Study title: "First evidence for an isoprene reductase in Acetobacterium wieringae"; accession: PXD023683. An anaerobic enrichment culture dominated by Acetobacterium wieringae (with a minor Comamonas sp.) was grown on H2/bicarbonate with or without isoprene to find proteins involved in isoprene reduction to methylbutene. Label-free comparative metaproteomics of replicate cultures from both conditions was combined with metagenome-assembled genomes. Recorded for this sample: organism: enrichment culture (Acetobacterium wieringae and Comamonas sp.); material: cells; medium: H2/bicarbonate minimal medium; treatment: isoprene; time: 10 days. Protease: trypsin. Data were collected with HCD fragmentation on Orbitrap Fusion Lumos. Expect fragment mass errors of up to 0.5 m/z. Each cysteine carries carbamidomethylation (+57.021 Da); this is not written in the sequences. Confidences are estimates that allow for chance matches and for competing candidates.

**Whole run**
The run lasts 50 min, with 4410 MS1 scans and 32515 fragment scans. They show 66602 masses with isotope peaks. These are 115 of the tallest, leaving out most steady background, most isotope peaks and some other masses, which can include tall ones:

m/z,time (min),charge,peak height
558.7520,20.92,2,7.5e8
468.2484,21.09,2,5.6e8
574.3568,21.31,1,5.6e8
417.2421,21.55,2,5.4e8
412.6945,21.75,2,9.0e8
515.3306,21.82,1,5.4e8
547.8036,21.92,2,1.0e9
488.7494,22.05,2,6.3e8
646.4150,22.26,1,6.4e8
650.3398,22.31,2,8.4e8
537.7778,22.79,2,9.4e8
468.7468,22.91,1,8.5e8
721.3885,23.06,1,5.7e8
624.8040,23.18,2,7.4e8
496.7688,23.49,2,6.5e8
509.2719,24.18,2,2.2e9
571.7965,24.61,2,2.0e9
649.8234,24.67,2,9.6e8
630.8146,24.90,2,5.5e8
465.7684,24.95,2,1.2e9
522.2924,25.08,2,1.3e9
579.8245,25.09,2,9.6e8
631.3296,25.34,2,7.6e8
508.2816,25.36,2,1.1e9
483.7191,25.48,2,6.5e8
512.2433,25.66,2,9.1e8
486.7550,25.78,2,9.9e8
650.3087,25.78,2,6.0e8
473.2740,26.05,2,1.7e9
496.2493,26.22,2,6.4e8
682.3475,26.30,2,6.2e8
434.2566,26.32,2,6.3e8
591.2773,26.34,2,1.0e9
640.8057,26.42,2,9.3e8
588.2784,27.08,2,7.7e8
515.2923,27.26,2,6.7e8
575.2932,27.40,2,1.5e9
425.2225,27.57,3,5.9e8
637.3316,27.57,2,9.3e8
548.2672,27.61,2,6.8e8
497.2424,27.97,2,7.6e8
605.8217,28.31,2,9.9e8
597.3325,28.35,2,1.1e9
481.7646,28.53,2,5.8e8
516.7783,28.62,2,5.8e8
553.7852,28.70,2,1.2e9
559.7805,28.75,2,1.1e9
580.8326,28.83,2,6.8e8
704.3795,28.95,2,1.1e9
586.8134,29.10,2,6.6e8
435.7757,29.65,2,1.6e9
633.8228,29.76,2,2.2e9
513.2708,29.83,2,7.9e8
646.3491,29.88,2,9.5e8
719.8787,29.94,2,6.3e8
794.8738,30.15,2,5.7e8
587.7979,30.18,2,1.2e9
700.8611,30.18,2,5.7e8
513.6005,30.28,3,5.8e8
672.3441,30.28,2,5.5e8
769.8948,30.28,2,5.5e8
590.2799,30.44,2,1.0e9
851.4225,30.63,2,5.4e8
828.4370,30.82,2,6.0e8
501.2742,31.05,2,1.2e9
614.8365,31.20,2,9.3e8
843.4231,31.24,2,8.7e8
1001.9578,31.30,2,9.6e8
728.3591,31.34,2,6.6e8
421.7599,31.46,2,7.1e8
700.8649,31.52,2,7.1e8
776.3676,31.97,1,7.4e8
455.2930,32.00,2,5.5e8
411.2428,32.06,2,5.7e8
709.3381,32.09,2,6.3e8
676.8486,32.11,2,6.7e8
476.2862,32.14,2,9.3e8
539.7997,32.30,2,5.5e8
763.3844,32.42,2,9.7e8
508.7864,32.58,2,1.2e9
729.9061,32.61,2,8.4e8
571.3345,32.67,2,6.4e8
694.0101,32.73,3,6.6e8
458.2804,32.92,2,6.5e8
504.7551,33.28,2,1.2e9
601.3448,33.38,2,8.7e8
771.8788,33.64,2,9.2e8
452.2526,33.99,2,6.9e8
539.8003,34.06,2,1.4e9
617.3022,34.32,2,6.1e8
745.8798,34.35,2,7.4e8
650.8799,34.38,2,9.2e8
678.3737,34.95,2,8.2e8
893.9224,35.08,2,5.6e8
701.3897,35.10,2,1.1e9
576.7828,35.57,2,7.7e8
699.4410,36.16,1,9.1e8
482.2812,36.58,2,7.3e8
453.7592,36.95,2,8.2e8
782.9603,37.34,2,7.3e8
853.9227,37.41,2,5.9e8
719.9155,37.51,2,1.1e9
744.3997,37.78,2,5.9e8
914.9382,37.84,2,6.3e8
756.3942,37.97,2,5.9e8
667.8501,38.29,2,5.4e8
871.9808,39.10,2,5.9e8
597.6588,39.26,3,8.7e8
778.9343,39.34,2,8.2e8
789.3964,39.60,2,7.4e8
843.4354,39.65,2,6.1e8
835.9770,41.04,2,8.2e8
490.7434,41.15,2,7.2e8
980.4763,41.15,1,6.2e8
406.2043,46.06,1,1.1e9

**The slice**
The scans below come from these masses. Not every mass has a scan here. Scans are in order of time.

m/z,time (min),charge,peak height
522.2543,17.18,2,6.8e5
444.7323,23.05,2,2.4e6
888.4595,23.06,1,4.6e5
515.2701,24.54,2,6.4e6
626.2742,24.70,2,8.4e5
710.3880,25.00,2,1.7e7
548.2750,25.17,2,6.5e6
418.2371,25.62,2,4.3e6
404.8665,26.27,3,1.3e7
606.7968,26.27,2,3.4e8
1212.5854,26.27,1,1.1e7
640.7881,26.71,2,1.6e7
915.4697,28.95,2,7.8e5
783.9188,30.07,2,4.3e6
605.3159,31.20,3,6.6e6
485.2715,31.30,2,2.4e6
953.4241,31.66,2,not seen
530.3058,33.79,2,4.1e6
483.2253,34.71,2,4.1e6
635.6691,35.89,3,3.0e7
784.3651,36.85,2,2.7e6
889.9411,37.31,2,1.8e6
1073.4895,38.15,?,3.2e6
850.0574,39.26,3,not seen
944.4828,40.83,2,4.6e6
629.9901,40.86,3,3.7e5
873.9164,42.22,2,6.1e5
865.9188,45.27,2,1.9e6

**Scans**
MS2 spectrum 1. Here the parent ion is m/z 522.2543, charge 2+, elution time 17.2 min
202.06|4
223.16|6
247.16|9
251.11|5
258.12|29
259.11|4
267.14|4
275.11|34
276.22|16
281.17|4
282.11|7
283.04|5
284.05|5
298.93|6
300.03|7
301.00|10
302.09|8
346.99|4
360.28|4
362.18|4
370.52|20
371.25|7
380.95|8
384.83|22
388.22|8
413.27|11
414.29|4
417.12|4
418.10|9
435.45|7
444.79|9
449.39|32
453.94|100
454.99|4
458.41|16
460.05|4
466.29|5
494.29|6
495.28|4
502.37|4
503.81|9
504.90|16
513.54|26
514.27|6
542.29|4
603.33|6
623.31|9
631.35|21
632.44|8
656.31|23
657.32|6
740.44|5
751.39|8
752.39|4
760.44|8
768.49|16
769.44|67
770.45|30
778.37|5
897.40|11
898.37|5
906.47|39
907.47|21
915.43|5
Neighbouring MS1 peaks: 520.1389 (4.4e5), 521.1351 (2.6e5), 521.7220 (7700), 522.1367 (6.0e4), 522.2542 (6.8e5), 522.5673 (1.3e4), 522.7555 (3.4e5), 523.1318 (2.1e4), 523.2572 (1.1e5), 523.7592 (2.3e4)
Top candidate: HHINEHEK
Assignment confidence: almost certain, 99%
Other candidates: -
Explained peaks:
a2	247.16
y2-H2O or b2-NH3	258.12
b2	275.11
y2	276.22
a3	360.28
b6++	384.83
b3	388.22
y3	413.27
y3 iso1	414.29
y7-H2O++	444.79
b7++	449.39
y7++	453.94
b4	502.37
p-H2O++	513.54
y4	542.29
a5	603.33
b5	631.35
b5 iso1	632.44
y5	656.31
y5 iso1	657.32
a6	740.44
b6	768.49
y6	769.44
y6 iso1	770.45
b7	897.40
b7 iso1	898.37
y7	906.47
y7 iso1	907.47

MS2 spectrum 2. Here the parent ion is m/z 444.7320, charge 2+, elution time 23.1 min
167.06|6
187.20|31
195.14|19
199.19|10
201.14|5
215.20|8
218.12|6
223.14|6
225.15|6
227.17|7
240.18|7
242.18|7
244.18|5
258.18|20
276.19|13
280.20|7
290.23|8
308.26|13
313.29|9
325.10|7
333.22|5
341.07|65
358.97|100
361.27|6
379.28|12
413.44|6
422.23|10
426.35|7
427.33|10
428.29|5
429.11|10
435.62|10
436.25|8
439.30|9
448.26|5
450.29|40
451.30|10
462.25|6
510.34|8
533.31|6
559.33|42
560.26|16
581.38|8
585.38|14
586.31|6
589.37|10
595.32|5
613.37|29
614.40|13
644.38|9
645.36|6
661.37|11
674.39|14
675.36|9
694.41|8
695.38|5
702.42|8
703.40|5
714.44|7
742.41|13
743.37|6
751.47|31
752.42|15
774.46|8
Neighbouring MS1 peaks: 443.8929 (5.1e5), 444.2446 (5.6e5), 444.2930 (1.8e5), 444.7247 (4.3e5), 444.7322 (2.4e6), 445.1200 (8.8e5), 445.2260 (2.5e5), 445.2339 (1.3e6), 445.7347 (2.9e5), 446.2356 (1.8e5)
Top candidate: HGLAAYEK
Assignment confidence: almost certain, 99%
Other candidates: -
Explained peaks:
a2	167.06
b2	195.14
y2-H2O	258.18
y2	276.19
a3	280.20
b3-H2O	290.23
b3	308.26
b4-H2O	361.27
b4	379.28
y3-NH3	422.23
y3	439.30
b5	450.29
b5 iso1	451.30
y4	510.34
y5	581.38
a6	585.38
b6-H2O	595.32
b6	613.37
b6 iso1	614.40
y6	694.41
a7	714.44
b7	742.41
b7 iso1	743.37
y7	751.47
y7 iso1	752.42

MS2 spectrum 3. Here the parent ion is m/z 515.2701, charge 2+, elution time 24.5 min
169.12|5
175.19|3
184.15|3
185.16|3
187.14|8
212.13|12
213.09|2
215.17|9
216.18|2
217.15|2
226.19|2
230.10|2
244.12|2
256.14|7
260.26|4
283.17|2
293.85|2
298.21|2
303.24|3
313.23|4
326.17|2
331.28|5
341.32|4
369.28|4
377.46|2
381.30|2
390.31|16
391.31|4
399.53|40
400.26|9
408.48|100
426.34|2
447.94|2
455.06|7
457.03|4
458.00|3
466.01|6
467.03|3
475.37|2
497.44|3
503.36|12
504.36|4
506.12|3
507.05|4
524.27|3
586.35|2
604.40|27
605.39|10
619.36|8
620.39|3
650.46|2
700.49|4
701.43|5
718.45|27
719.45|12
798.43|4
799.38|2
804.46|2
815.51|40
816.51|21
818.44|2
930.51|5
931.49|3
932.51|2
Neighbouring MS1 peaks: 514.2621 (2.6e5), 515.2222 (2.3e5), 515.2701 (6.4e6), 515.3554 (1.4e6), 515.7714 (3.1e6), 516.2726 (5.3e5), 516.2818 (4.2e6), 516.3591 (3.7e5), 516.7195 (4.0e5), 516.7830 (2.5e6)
Top candidate: VDPNTLSQR
Assignment confidence: almost certain, 99%
Other candidates: -
Explained peaks:
y1	175.19
a2	187.14
b2	215.17
y2	303.24
y3	390.31
y3 iso1	391.31
y7-H2O++	399.53
y7++	408.48
b4	426.34
y4	503.36
y4 iso1	504.36
y5-H2O	586.35
y5	604.40
y5 iso1	605.39
y6-H2O	700.49
y6-NH3	701.43
y6	718.45
y6 iso1	719.45
y7-NH3	798.43
y7-NH3 iso1	799.38
y7	815.51
y7 iso1	816.51
y8	930.51
y8 iso1	931.49

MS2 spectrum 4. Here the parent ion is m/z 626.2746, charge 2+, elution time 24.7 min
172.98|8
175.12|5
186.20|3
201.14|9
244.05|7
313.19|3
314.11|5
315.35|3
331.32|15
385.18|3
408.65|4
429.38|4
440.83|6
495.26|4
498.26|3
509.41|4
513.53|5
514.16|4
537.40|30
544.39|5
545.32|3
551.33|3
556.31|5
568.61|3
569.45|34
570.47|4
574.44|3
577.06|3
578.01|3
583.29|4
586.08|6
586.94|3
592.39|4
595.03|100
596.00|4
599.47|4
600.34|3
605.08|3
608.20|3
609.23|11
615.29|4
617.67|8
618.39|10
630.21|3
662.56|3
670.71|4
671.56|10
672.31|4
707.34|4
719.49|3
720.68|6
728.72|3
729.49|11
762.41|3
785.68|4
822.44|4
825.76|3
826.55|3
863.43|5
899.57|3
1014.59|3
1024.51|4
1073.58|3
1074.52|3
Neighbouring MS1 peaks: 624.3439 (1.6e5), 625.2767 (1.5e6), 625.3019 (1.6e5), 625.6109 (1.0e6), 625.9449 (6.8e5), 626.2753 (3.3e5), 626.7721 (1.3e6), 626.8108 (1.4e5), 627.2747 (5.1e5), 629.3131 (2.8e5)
Top candidate: none found

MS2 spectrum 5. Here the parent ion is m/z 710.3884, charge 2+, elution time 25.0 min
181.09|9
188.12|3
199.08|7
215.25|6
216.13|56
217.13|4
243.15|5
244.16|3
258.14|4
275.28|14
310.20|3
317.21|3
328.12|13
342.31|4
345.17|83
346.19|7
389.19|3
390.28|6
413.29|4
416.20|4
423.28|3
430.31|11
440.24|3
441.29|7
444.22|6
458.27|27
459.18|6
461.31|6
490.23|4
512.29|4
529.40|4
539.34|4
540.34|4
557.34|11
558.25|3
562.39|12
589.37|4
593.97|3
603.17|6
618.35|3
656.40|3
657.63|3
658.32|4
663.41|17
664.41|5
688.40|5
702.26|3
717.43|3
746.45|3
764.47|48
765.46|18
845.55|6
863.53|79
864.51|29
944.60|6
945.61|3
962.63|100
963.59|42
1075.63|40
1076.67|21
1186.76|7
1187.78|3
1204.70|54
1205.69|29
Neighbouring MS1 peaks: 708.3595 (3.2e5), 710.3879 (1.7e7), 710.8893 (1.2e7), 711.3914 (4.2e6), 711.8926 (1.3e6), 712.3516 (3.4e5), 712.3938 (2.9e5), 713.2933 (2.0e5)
Top candidate: SQEIVVTTTADKK
Assignment confidence: almost certain, 99%
Other candidates: -
Explained peaks:
a2	188.12
b2-NH3	199.08
b2	216.13
y2-NH3	258.14
y2	275.28
a3	317.21
b3-NH3	328.12
b3	345.17
y3	390.28
a4	430.31
b4-H2O	440.24
b4-NH3	441.29
y4-NH3	444.22
b4	458.27
b4 iso1	459.18
y4	461.31
b5-H2O	539.34
b5	557.34
b5 iso1	558.25
y5	562.39
b6	656.40
y6	663.41
y6 iso1	664.41
y7-H2O	746.45
y7	764.47
y7 iso1	765.46
y8-H2O	845.55
y8	863.53
y8 iso1	864.51
y9-H2O	944.60
y9	962.63
y9 iso1	963.59
y10	1075.63
y10 iso1	1076.67
y11-H2O	1186.76
y11	1204.70
y11 iso1	1205.69

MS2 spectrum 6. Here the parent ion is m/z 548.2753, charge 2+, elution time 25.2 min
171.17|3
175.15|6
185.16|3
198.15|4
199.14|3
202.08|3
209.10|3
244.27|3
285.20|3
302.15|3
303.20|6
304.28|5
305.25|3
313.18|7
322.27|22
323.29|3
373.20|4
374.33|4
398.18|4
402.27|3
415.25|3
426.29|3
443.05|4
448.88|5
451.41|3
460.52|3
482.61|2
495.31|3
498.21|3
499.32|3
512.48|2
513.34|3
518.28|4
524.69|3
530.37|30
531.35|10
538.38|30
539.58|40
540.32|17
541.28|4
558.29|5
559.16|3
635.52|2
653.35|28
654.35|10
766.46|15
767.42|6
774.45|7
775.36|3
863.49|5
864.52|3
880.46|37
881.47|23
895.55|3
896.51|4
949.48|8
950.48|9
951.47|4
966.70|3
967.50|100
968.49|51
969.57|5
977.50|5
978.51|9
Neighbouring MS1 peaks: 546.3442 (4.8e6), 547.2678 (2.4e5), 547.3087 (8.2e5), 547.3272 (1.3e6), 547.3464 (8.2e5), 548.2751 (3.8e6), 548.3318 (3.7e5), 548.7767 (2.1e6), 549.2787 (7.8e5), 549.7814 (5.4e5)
Top candidate: KSNLDSEFR
Assignment confidence: almost certain, 99%
Other candidates: -
Explained peaks:
y1	175.15
b2-H2O	198.15
a3	302.15
b3-NH3	313.18
y2	322.27
b4-NH3	426.29
y3	451.41
a5	530.37
y4	538.38
p-H2O++	539.58
b5-H2O	540.32
b5	558.29
y5	653.35
y5 iso1	654.35
y6	766.46
y6 iso1	767.42
b7	774.45
b7 iso1	775.36
y7-NH3	863.49
y7-NH3 iso1	864.52
y7	880.46
y7 iso1	881.47
y8-H2O	949.48
y8-NH3	950.48
y8-NH3 iso1	951.47
y8	967.50
y8 iso1	968.49

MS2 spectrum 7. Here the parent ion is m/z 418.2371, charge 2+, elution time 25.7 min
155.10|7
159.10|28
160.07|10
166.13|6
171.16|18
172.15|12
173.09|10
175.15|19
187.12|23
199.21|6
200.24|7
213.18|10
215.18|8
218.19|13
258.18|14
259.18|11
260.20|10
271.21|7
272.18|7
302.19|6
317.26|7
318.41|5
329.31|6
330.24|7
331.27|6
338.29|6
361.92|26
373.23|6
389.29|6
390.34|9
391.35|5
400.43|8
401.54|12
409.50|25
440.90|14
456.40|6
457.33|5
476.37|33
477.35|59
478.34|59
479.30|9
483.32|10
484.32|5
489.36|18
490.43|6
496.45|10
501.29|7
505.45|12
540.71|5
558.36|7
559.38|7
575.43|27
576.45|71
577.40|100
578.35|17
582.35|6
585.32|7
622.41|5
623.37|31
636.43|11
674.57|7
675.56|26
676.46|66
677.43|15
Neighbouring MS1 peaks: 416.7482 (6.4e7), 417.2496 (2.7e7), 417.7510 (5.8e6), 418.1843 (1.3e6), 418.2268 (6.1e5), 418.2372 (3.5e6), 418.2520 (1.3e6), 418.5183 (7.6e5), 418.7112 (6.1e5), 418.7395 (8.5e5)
Top candidate: not identified

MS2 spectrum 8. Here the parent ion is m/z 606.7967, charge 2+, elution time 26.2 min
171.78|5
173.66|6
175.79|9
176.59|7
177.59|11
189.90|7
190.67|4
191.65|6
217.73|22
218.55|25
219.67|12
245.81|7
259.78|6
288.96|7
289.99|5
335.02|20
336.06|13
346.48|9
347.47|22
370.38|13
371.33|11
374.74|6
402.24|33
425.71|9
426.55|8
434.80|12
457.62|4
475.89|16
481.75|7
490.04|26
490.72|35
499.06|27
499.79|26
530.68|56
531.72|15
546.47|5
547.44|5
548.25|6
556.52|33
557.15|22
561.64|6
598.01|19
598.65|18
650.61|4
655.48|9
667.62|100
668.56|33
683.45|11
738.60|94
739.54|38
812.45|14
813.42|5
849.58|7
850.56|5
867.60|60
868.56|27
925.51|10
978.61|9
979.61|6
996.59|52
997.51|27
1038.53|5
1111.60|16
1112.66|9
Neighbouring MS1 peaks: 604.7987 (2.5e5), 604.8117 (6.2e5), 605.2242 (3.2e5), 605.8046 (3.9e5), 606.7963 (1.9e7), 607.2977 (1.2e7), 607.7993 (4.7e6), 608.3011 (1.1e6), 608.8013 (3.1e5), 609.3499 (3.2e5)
Top candidate: TDEEAHELLR
Assignment confidence: almost certain, 99%
Other candidates: -
Explained peaks:
b3	346.48
y8++	499.06
y4	530.68
y4 iso1	531.72
b5	546.47
y9++	556.52
p-H2O++	598.01
y5-NH3	650.61
y5	667.62
y5 iso1	668.56
b6	683.45
y6	738.60
y6 iso1	739.54
b7	812.45
b7 iso1	813.42
y7-H2O	849.58
y7	867.60
y7 iso1	868.56
b8	925.51
y8-H2O	978.61
y8	996.59
y8 iso1	997.51
b9	1038.53
y9	1111.60
y9 iso1	1112.66

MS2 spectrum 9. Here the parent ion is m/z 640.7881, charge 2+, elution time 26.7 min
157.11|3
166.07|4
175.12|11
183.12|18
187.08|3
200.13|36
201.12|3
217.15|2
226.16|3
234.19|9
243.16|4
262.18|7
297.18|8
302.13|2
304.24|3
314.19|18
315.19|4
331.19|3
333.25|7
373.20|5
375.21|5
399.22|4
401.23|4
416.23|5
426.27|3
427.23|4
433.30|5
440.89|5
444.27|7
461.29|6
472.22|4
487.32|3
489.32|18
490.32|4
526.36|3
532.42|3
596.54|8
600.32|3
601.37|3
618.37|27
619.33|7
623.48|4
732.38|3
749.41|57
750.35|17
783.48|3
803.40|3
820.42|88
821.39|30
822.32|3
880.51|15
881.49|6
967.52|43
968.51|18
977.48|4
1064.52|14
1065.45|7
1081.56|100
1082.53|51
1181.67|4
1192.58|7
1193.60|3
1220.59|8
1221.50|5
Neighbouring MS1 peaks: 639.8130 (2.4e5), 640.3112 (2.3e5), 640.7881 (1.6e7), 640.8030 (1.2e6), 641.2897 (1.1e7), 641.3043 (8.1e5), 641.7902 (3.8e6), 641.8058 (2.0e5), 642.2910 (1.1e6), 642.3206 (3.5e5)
Top candidate: AQNFAMENAER
Assignment confidence: almost certain, 99%
Other candidates: -
Explained peaks:
y1-H2O	157.11
y1	175.12
b2-NH3	183.12
b2	200.13
b3-NH3	297.18
y2	304.24
b3	314.19
a4	433.30
b4-NH3	444.27
b4	461.29
y4-NH3	472.22
y4	489.32
y4 iso1	490.32
y5-H2O	600.32
y5	618.37
y5 iso1	619.33
y6-NH3	732.38
y6	749.41
y6 iso1	750.35
y7-NH3	803.40
y7	820.42
y7 iso1	821.39
y8	967.52
y8 iso1	968.51
b9	977.48
y9-NH3	1064.52
y9-NH3 iso1	1065.45
y9	1081.56
y9 iso1	1082.53
y10-NH3	1192.58
y10-NH3 iso1	1193.60

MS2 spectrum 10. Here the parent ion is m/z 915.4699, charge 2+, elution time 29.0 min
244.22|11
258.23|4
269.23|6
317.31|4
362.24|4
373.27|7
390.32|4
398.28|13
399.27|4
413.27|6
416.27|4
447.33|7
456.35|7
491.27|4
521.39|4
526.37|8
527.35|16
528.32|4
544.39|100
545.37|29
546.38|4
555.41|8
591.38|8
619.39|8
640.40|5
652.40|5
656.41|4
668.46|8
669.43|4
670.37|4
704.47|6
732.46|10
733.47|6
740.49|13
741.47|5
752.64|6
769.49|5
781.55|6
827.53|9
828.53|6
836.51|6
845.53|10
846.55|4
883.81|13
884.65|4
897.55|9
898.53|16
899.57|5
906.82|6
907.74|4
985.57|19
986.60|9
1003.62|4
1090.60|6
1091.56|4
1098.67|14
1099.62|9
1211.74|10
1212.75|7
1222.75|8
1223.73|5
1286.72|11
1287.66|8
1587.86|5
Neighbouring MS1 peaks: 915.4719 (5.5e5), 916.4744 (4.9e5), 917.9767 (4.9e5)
Top candidate: KEDM(ox)VIISASPVPGNEK
Assignment confidence: almost certain, 99%
Other candidates: -
Explained peaks:
y3	390.32
y4	447.33
y5-H2O	526.37
y5-NH3	527.35
y5-NH3 iso1	528.32
y5	544.39
y5 iso1	545.37
a5	591.38
b5	619.39
a6	704.47
b6	732.46
b6 iso1	733.47
y7	740.49
y7 iso1	741.47
y8 or b7-H2O	827.53
b7	845.53
b7 iso1	846.55
y9	898.53
y9 iso1	899.57
y10	985.57
b9	1003.62
b10	1090.60
b10 iso1	1091.56
y11	1098.67
y11 iso1	1099.62
y12	1211.74
y12 iso1	1212.75
b12	1286.72
b12 iso1	1287.66

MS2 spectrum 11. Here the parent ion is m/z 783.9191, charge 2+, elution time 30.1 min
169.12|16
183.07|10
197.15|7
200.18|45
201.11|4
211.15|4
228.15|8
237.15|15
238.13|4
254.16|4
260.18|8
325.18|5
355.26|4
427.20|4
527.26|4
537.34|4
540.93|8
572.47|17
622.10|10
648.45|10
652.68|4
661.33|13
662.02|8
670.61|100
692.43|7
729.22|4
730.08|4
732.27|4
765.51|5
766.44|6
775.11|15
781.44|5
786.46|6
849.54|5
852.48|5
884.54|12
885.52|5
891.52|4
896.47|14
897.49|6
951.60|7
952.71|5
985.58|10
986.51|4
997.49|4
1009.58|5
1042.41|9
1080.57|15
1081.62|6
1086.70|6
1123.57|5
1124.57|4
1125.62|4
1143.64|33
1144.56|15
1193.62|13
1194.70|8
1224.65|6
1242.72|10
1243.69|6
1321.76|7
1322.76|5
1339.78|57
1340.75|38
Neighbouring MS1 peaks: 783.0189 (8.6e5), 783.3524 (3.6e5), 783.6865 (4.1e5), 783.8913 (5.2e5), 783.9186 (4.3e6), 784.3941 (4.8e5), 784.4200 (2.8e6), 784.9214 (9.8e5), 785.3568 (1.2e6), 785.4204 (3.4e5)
Top candidate: NIPVGTTVHCVELK
Assignment confidence: almost certain, 99%
Other candidates: -
Explained peaks:
a2	200.18
b2-NH3	211.15
b2	228.15
y2	260.18
b3	325.18
y10++	572.47
y11++	622.10
y5	648.45
y12++	670.61
b8-NH3	765.51
p-H2O++	775.11
y7	884.54
y7 iso1	885.52
a9	891.52
y8	985.58
y8 iso1	986.51
y9	1086.70
y10-H2O	1125.62
y10	1143.64
y10 iso1	1144.56
y11-H2O	1224.65
y11	1242.72
y11 iso1	1243.69
y12-H2O	1321.76
y12	1339.78
y12 iso1	1340.75

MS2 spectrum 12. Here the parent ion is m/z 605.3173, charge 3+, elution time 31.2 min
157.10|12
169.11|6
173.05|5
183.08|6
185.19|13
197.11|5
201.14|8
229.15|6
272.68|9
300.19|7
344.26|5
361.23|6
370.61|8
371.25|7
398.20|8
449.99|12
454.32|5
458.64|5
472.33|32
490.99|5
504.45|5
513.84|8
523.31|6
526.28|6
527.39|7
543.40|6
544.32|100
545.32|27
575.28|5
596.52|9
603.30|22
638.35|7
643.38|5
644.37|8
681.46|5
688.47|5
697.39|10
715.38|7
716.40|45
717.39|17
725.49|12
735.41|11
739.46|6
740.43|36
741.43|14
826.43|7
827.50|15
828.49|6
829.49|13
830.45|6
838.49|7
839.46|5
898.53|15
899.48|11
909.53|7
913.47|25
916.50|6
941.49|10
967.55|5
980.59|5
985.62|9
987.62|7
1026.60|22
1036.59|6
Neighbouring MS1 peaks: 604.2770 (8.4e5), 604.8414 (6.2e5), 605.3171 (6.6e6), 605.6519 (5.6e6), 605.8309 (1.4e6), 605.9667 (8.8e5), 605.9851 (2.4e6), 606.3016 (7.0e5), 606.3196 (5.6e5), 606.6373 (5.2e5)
Relative to scan 10, this peptide measures about 16.00 Da lighter. The peaks in common include scan 10's y5, y7, y9 and y10. Shifted by that mass: scan 10's b5 to 603.30, b6 to 716.40, b7 to 829.49, b9 to 987.62.
Top candidate: KEDMVIISASPVPGNEK
Assignment confidence: almost certain, 99%
Other candidates: -
Explained peaks:
y5++	272.68
y9++ or b8-H2O++	449.99
y5-H2O	526.28
y5	544.32
y5 iso1	545.32
a5	575.28
b5	603.30
y6	643.38
b6	716.40
b6 iso1	717.39
y7	740.43
y7 iso1	741.43
y8	827.50
y8 iso1	828.49
b7	829.49
b7 iso1	830.45
y9	898.53
y9 iso1	899.48
b8	916.50
y10-H2O	967.55
y10	985.62
b9	987.62

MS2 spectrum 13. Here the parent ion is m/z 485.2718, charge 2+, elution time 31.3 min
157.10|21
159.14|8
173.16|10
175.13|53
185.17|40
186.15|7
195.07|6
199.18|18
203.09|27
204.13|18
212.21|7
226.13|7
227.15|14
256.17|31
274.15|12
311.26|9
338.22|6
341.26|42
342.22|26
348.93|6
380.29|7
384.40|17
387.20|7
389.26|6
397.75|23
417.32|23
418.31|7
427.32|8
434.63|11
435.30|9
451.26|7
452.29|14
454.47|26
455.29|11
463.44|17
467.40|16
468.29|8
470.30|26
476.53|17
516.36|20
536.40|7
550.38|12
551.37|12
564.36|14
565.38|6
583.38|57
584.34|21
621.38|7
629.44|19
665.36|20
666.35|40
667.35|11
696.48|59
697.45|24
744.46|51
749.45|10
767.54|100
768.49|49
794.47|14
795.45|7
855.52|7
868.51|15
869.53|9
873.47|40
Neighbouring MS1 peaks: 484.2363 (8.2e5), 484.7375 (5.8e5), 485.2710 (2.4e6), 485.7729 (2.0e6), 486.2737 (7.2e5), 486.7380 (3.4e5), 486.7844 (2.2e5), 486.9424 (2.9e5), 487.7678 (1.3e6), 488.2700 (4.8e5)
Top candidate: TTALLEHGK
Assignment confidence: almost certain, 99%
Other candidates: -
Explained peaks:
a2	175.13
b2-H2O	185.17
b2	203.09
b3-H2O	256.17
b3	274.15
y3	341.26
y6++	348.93
y7++	384.40
b4	387.20
y4-H2O	452.29
y4	470.30
p-H2O++	476.53
y5	583.38
y5 iso1	584.34
b6	629.44
y6	696.48
y6 iso1	697.45
y7	767.54
y7 iso1	768.49
y8	868.51
y8 iso1	869.53

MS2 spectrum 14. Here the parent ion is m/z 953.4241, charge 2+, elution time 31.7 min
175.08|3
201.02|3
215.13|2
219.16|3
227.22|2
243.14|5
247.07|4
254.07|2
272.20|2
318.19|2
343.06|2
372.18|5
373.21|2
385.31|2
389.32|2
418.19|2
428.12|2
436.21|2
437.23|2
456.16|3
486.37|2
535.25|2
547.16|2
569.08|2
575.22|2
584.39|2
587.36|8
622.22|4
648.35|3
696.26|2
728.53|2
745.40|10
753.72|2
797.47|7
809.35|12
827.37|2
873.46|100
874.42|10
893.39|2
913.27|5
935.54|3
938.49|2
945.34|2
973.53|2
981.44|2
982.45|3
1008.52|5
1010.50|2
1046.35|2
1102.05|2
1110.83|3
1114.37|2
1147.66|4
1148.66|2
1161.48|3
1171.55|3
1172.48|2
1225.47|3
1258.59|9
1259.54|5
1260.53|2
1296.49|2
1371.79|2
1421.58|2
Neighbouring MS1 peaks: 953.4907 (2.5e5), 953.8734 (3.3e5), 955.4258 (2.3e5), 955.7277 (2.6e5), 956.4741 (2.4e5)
Top candidate: LEEYLSYEQESQEMK
Assignment confidence: highly likely, 90%
Other candidates: -
Explained peaks:
a2	215.13
b2	243.14
b3	372.18
y5	622.22
b5	648.35
y8	1008.52
b8-NH3	1010.50
y9	1171.55
y9 iso1	1172.48
y10	1258.59
y10 iso1	1259.54

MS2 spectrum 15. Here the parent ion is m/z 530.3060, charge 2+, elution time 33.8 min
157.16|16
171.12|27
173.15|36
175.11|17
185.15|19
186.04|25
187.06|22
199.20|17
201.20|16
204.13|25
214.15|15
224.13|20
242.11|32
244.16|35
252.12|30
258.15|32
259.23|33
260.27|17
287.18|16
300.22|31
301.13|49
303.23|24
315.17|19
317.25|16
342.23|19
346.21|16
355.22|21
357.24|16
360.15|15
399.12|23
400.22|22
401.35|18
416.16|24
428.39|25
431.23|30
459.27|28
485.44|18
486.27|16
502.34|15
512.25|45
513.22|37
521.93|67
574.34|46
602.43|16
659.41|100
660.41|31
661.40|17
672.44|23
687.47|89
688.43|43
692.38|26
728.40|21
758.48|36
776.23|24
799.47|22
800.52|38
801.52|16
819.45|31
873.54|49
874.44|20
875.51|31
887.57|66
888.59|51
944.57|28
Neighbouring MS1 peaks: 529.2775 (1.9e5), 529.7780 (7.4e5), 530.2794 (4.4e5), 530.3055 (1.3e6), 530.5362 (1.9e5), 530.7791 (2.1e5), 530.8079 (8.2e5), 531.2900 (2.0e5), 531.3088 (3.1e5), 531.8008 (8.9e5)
Top candidate: ATSLLDAAGIK
Assignment confidence: highly likely, 95%
Other candidates: -
Explained peaks:
b2	173.15
b3-H2O	242.11
y2	260.27
y3	317.25
b4-H2O	355.22
y5	459.27
y6	574.34
b7	672.44
y7	687.47
y7 iso1	688.43
y8	800.52
y8 iso1	801.52
y9	887.57

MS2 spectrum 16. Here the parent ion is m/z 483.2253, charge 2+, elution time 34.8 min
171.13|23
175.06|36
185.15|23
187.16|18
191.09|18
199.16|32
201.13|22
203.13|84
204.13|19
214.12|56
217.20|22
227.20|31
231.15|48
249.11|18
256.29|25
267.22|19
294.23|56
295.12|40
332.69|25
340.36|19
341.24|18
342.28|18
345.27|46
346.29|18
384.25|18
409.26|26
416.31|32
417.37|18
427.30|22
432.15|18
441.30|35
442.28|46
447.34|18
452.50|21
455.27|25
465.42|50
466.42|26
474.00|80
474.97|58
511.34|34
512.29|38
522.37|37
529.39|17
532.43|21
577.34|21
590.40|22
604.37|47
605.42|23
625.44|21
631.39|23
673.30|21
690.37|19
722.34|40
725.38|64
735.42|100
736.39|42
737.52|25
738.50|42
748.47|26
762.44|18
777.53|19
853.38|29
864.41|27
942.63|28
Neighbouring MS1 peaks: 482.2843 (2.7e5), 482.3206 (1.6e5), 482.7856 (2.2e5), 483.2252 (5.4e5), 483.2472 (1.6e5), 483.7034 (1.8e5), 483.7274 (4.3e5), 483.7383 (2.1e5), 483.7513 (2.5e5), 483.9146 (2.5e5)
Top candidate: TEMYFFK
Assignment confidence: highly likely, 95%
Other candidates: -
Explained peaks:
a2	203.13
b2	231.15
y2	294.23
y3	441.30
p-H2O++	474.00
y4	604.37
y4 iso1	605.42
y5	735.42
y5 iso1	736.39
y6	864.41

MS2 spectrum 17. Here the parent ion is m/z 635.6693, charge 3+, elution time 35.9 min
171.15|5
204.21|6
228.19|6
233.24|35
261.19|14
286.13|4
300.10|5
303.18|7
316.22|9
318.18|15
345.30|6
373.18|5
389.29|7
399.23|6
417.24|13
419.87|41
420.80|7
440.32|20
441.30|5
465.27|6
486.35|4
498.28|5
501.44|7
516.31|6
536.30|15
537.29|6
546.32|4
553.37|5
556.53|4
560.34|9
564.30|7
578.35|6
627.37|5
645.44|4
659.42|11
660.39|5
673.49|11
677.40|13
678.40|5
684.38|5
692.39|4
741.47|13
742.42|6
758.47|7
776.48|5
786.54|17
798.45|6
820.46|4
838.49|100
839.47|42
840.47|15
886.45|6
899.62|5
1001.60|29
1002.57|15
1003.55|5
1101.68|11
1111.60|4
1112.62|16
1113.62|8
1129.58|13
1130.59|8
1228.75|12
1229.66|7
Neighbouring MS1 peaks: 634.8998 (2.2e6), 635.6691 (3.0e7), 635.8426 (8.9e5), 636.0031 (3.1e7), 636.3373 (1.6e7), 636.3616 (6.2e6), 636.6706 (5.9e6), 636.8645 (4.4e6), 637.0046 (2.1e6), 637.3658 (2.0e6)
Top candidate: IFTTDVVQYPGMIHVGK
Assignment confidence: almost certain, 99%
Other candidates: -
Explained peaks:
y2	204.21
a2	233.24
b2	261.19
y3	303.18
y8++	419.87
y4	440.32
y4 iso1	441.30
y9++	501.44
y5-NH3	536.30
y5-NH3 iso1	537.29
y5	553.37
b5-H2O	560.34
b5	578.35
b6-H2O	659.42
b6-H2O iso1	660.39
b6	677.40
b6 iso1	678.40
y6	684.38
y7	741.47
y7 iso1	742.42
b7-H2O	758.47
b7	776.48
y8	838.49
y8 iso1	839.47
y9	1001.60
y9 iso1	1002.57
y10-NH3	1112.62
y10-NH3 iso1	1113.62
y10	1129.58
y10 iso1	1130.59
y11	1228.75
y11 iso1	1229.66

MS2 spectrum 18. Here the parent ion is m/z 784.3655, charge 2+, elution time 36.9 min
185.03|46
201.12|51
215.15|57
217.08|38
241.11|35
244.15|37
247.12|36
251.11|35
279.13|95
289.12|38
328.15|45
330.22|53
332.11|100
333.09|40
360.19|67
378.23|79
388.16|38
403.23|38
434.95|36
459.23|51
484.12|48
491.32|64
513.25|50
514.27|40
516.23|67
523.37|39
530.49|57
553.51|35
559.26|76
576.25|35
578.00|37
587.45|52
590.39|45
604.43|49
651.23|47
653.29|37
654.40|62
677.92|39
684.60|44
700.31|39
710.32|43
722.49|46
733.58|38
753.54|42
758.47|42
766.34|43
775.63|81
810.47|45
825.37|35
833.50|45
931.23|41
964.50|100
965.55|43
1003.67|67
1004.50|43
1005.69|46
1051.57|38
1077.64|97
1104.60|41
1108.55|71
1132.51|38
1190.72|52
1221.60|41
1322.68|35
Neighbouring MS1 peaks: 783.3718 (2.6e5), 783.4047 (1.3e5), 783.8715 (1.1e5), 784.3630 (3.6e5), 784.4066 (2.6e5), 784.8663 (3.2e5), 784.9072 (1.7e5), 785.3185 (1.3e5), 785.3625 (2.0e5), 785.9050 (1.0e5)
Top candidate: SSNFENMELIRPM
Assignment confidence: highly likely, 90%
Other candidates: -
Explained peaks:
y2	247.12
b3	289.12
y3	403.23
y4	516.23
y6	758.47
p-H2O++	775.63
y8	1003.67
y8 iso1	1004.50
y9	1132.51

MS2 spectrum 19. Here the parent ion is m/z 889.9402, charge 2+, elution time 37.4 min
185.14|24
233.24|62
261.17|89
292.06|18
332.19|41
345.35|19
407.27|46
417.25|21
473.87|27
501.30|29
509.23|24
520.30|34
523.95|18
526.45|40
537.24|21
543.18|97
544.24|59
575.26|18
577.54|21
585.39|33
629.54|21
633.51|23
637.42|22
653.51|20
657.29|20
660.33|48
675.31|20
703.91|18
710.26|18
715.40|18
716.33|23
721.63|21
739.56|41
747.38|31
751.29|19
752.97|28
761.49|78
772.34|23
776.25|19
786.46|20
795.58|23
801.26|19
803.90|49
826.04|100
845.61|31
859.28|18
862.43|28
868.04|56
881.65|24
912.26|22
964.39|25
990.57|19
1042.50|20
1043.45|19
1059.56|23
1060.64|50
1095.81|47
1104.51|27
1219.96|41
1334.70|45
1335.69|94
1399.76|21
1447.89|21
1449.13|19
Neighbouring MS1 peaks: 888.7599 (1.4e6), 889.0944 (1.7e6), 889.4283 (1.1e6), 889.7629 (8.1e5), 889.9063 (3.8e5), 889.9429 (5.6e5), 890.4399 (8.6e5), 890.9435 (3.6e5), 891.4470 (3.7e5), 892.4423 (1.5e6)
Top candidate: FLAIDDNQDNLITMR
Assignment confidence: almost certain, 99%
Other candidates: -
Explained peaks:
a2	233.24
b2	261.17
b3	332.19
y3	407.27
a4	417.25
y4	520.30
y5	633.51
b6-H2O	657.29
b6	675.31
y6	747.38
b7-NH3	772.34
y7	862.43
y8	990.57
y9	1104.51
y11	1334.70

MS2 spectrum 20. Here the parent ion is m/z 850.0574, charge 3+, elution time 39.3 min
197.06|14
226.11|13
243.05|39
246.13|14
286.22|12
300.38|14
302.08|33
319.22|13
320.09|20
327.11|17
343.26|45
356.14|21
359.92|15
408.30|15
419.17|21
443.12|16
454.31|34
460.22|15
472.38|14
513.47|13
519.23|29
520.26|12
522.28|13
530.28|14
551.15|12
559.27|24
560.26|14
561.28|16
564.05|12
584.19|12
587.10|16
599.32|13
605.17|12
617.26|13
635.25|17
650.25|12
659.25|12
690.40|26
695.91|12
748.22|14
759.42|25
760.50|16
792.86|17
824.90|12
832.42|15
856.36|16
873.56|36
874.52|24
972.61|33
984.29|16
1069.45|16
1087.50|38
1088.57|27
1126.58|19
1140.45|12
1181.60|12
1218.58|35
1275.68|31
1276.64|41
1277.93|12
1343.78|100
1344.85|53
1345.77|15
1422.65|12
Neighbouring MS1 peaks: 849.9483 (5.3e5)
Top candidate: STMVSEFSDAAFGMDVNTVSEPVK
Assignment confidence: almost certain, 99%
Other candidates: -
Explained peaks:
y2	246.13
b3-H2O	302.08
b3	320.09
y3	343.26
b4	419.17
y4	472.38
y5	559.27
b6-H2O	617.26
b6	635.25
y7	759.42
y8	873.56
y8 iso1	874.52
y9	972.61
b9	984.29
y10	1087.50
y10 iso1	1088.57
b11	1126.58
y11	1218.58
y12	1275.68
y13	1422.65

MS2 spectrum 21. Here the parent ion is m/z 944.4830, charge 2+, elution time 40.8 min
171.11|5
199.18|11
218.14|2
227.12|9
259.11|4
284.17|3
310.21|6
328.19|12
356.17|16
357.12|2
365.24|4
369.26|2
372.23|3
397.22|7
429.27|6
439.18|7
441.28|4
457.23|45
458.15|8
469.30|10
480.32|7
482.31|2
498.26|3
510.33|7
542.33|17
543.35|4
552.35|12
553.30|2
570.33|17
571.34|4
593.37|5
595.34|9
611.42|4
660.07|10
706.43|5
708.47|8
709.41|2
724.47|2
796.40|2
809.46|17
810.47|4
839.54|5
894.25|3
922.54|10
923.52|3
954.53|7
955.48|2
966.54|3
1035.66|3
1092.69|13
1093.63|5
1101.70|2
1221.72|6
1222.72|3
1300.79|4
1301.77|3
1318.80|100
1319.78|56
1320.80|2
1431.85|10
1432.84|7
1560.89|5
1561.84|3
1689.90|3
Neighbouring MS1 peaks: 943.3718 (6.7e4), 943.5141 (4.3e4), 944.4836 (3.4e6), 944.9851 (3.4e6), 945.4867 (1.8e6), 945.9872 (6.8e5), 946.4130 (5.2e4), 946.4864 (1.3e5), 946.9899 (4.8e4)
Top candidate: TPEELPEGLITIDDFAK
Assignment confidence: almost certain, 99%
Other candidates: -
Explained peaks:
a2	171.11
b2	199.18
y2	218.14
b3-H2O	310.21
b3	328.19
y3	365.24
a4	429.27
b4-H2O	439.18
b4	457.23
b4 iso1	458.15
y4	480.32
a5	542.33
b5-H2O	552.35
b5	570.33
b5 iso1	571.34
y5	595.34
y11++	611.42
y12++	660.07
y6	708.47
y6 iso1	709.41
b7	796.40
y7	809.46
y7 iso1	810.47
y16++	894.25
y8	922.54
y8 iso1	923.52
b9	966.54
y9	1035.66
y10	1092.69
y10 iso1	1093.63
y11	1221.72
y11 iso1	1222.72
y12-H2O	1300.79
y12	1318.80
y12 iso1	1319.78
y13	1431.85
y13 iso1	1432.84
y14	1560.89
y14 iso1	1561.84
y15	1689.90

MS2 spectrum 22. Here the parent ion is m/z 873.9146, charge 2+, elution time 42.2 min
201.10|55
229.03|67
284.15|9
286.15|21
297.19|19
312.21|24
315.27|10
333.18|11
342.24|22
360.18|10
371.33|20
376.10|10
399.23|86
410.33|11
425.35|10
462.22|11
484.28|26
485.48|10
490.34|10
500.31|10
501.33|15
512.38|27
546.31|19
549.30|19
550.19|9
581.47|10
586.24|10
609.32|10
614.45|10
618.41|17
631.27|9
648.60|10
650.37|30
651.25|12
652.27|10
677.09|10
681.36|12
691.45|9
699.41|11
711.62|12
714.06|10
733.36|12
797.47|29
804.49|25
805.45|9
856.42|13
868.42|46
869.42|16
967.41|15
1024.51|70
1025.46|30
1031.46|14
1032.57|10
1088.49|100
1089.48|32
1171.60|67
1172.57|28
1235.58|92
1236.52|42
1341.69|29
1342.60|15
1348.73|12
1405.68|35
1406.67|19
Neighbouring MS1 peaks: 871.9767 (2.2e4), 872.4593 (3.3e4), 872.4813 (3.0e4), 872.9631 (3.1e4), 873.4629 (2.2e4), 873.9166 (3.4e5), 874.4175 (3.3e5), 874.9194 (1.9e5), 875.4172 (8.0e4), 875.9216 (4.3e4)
Top candidate: DLLGLFGYAM(ox)TSEEGK
Assignment confidence: almost certain, 99%
Other candidates: -
Explained peaks:
a2	201.10
b2	229.03
y3	333.18
b3	342.24
a4	371.33
b4	399.23
y4	462.22
a5	484.28
b5	512.38
y5	549.30
y11++	618.41
y6	650.37
y6 iso1	651.25
y7	797.47
y8	868.42
y8 iso1	869.42
y9	1031.46
y9 iso1	1032.57
y10	1088.49
y10 iso1	1089.48
y11	1235.58
y11 iso1	1236.52
y12	1348.73
y13	1405.68
y13 iso1	1406.67

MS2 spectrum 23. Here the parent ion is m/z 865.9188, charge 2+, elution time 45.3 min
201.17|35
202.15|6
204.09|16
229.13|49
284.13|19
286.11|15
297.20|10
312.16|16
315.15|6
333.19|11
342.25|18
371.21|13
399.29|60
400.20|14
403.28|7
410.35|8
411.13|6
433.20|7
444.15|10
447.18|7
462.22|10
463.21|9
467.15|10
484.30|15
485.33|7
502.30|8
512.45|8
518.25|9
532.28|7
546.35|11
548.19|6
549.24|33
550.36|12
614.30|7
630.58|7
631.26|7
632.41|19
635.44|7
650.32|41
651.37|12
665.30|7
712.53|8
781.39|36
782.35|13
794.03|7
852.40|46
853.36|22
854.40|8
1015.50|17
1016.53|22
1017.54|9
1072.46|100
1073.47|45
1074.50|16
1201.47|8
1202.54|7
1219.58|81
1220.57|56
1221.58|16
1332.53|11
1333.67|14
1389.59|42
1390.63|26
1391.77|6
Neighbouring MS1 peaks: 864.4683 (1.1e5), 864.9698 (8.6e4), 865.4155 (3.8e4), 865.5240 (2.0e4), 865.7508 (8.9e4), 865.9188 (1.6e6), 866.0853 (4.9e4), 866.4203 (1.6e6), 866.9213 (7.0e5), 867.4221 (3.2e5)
Compared with scan 22, the neutral mass is about 15.99 Da lighter. Recurring here: that scan's b2, b3, b4, b5, y3, y4, y5 and y6. Shifted by that mass: that scan's y7 to 781.39, y8 to 852.40, y9 to 1015.50, y10 to 1072.46, y11 to 1219.58.
Top candidate: DLLGLFGYAMTSEEGK
Assignment confidence: almost certain, 99%
Other candidates: -
Explained peaks:
a2	201.17
y2	204.09
b2	229.13
y3-H2O	315.15
y3	333.19
b3	342.25
a4	371.21
b4	399.29
b4 iso1	400.20
y4-H2O	444.15
y4	462.22
a5	484.30
b5	512.45
y5-NH3	532.28
y5	549.24
y5 iso1	550.36
a6	631.26
y6	650.32
y6 iso1	651.37
y7	781.39
y7 iso1	782.35
y8	852.40
y8 iso1	853.36
y9	1015.50
y10	1072.46
y10 iso1	1073.47
y11-H2O	1201.47
y11	1219.58
y11 iso1	1220.57
y12	1332.53
y13	1389.59
y13 iso1	1390.63

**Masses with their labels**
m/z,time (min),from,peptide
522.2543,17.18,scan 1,HHINEHEK
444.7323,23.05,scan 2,HGLAAYEK
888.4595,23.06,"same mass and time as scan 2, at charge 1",HGLAAYEK
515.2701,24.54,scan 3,VDPNTLSQR
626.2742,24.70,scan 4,unknown
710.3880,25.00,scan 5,SQEIVVTTTADKK
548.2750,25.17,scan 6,KSNLDSEFR
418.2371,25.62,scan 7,unknown
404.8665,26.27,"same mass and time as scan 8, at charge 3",TDEEAHELLR
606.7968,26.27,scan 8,TDEEAHELLR
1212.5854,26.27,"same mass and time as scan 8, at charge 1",TDEEAHELLR
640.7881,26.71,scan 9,AQNFAMENAER
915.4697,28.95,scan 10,KEDM(ox)VIISASPVPGNEK
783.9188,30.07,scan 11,NIPVGTTVHCVELK
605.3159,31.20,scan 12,KEDMVIISASPVPGNEK
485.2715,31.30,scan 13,TTALLEHGK
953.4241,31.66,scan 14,LEEYLSYEQESQEMK
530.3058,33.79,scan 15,ATSLLDAAGIK
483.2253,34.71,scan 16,TEMYFFK
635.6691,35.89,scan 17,IFTTDVVQYPGMIHVGK
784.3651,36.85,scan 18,SSNFENMELIRPM
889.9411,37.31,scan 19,FLAIDDNQDNLITMR
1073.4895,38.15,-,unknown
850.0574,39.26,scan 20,STMVSEFSDAAFGMDVNTVSEPVK
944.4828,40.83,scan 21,TPEELPEGLITIDDFAK
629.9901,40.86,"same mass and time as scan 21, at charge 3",TPEELPEGLITIDDFAK
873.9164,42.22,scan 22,DLLGLFGYAM(ox)TSEEGK
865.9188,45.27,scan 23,DLLGLFGYAMTSEEGK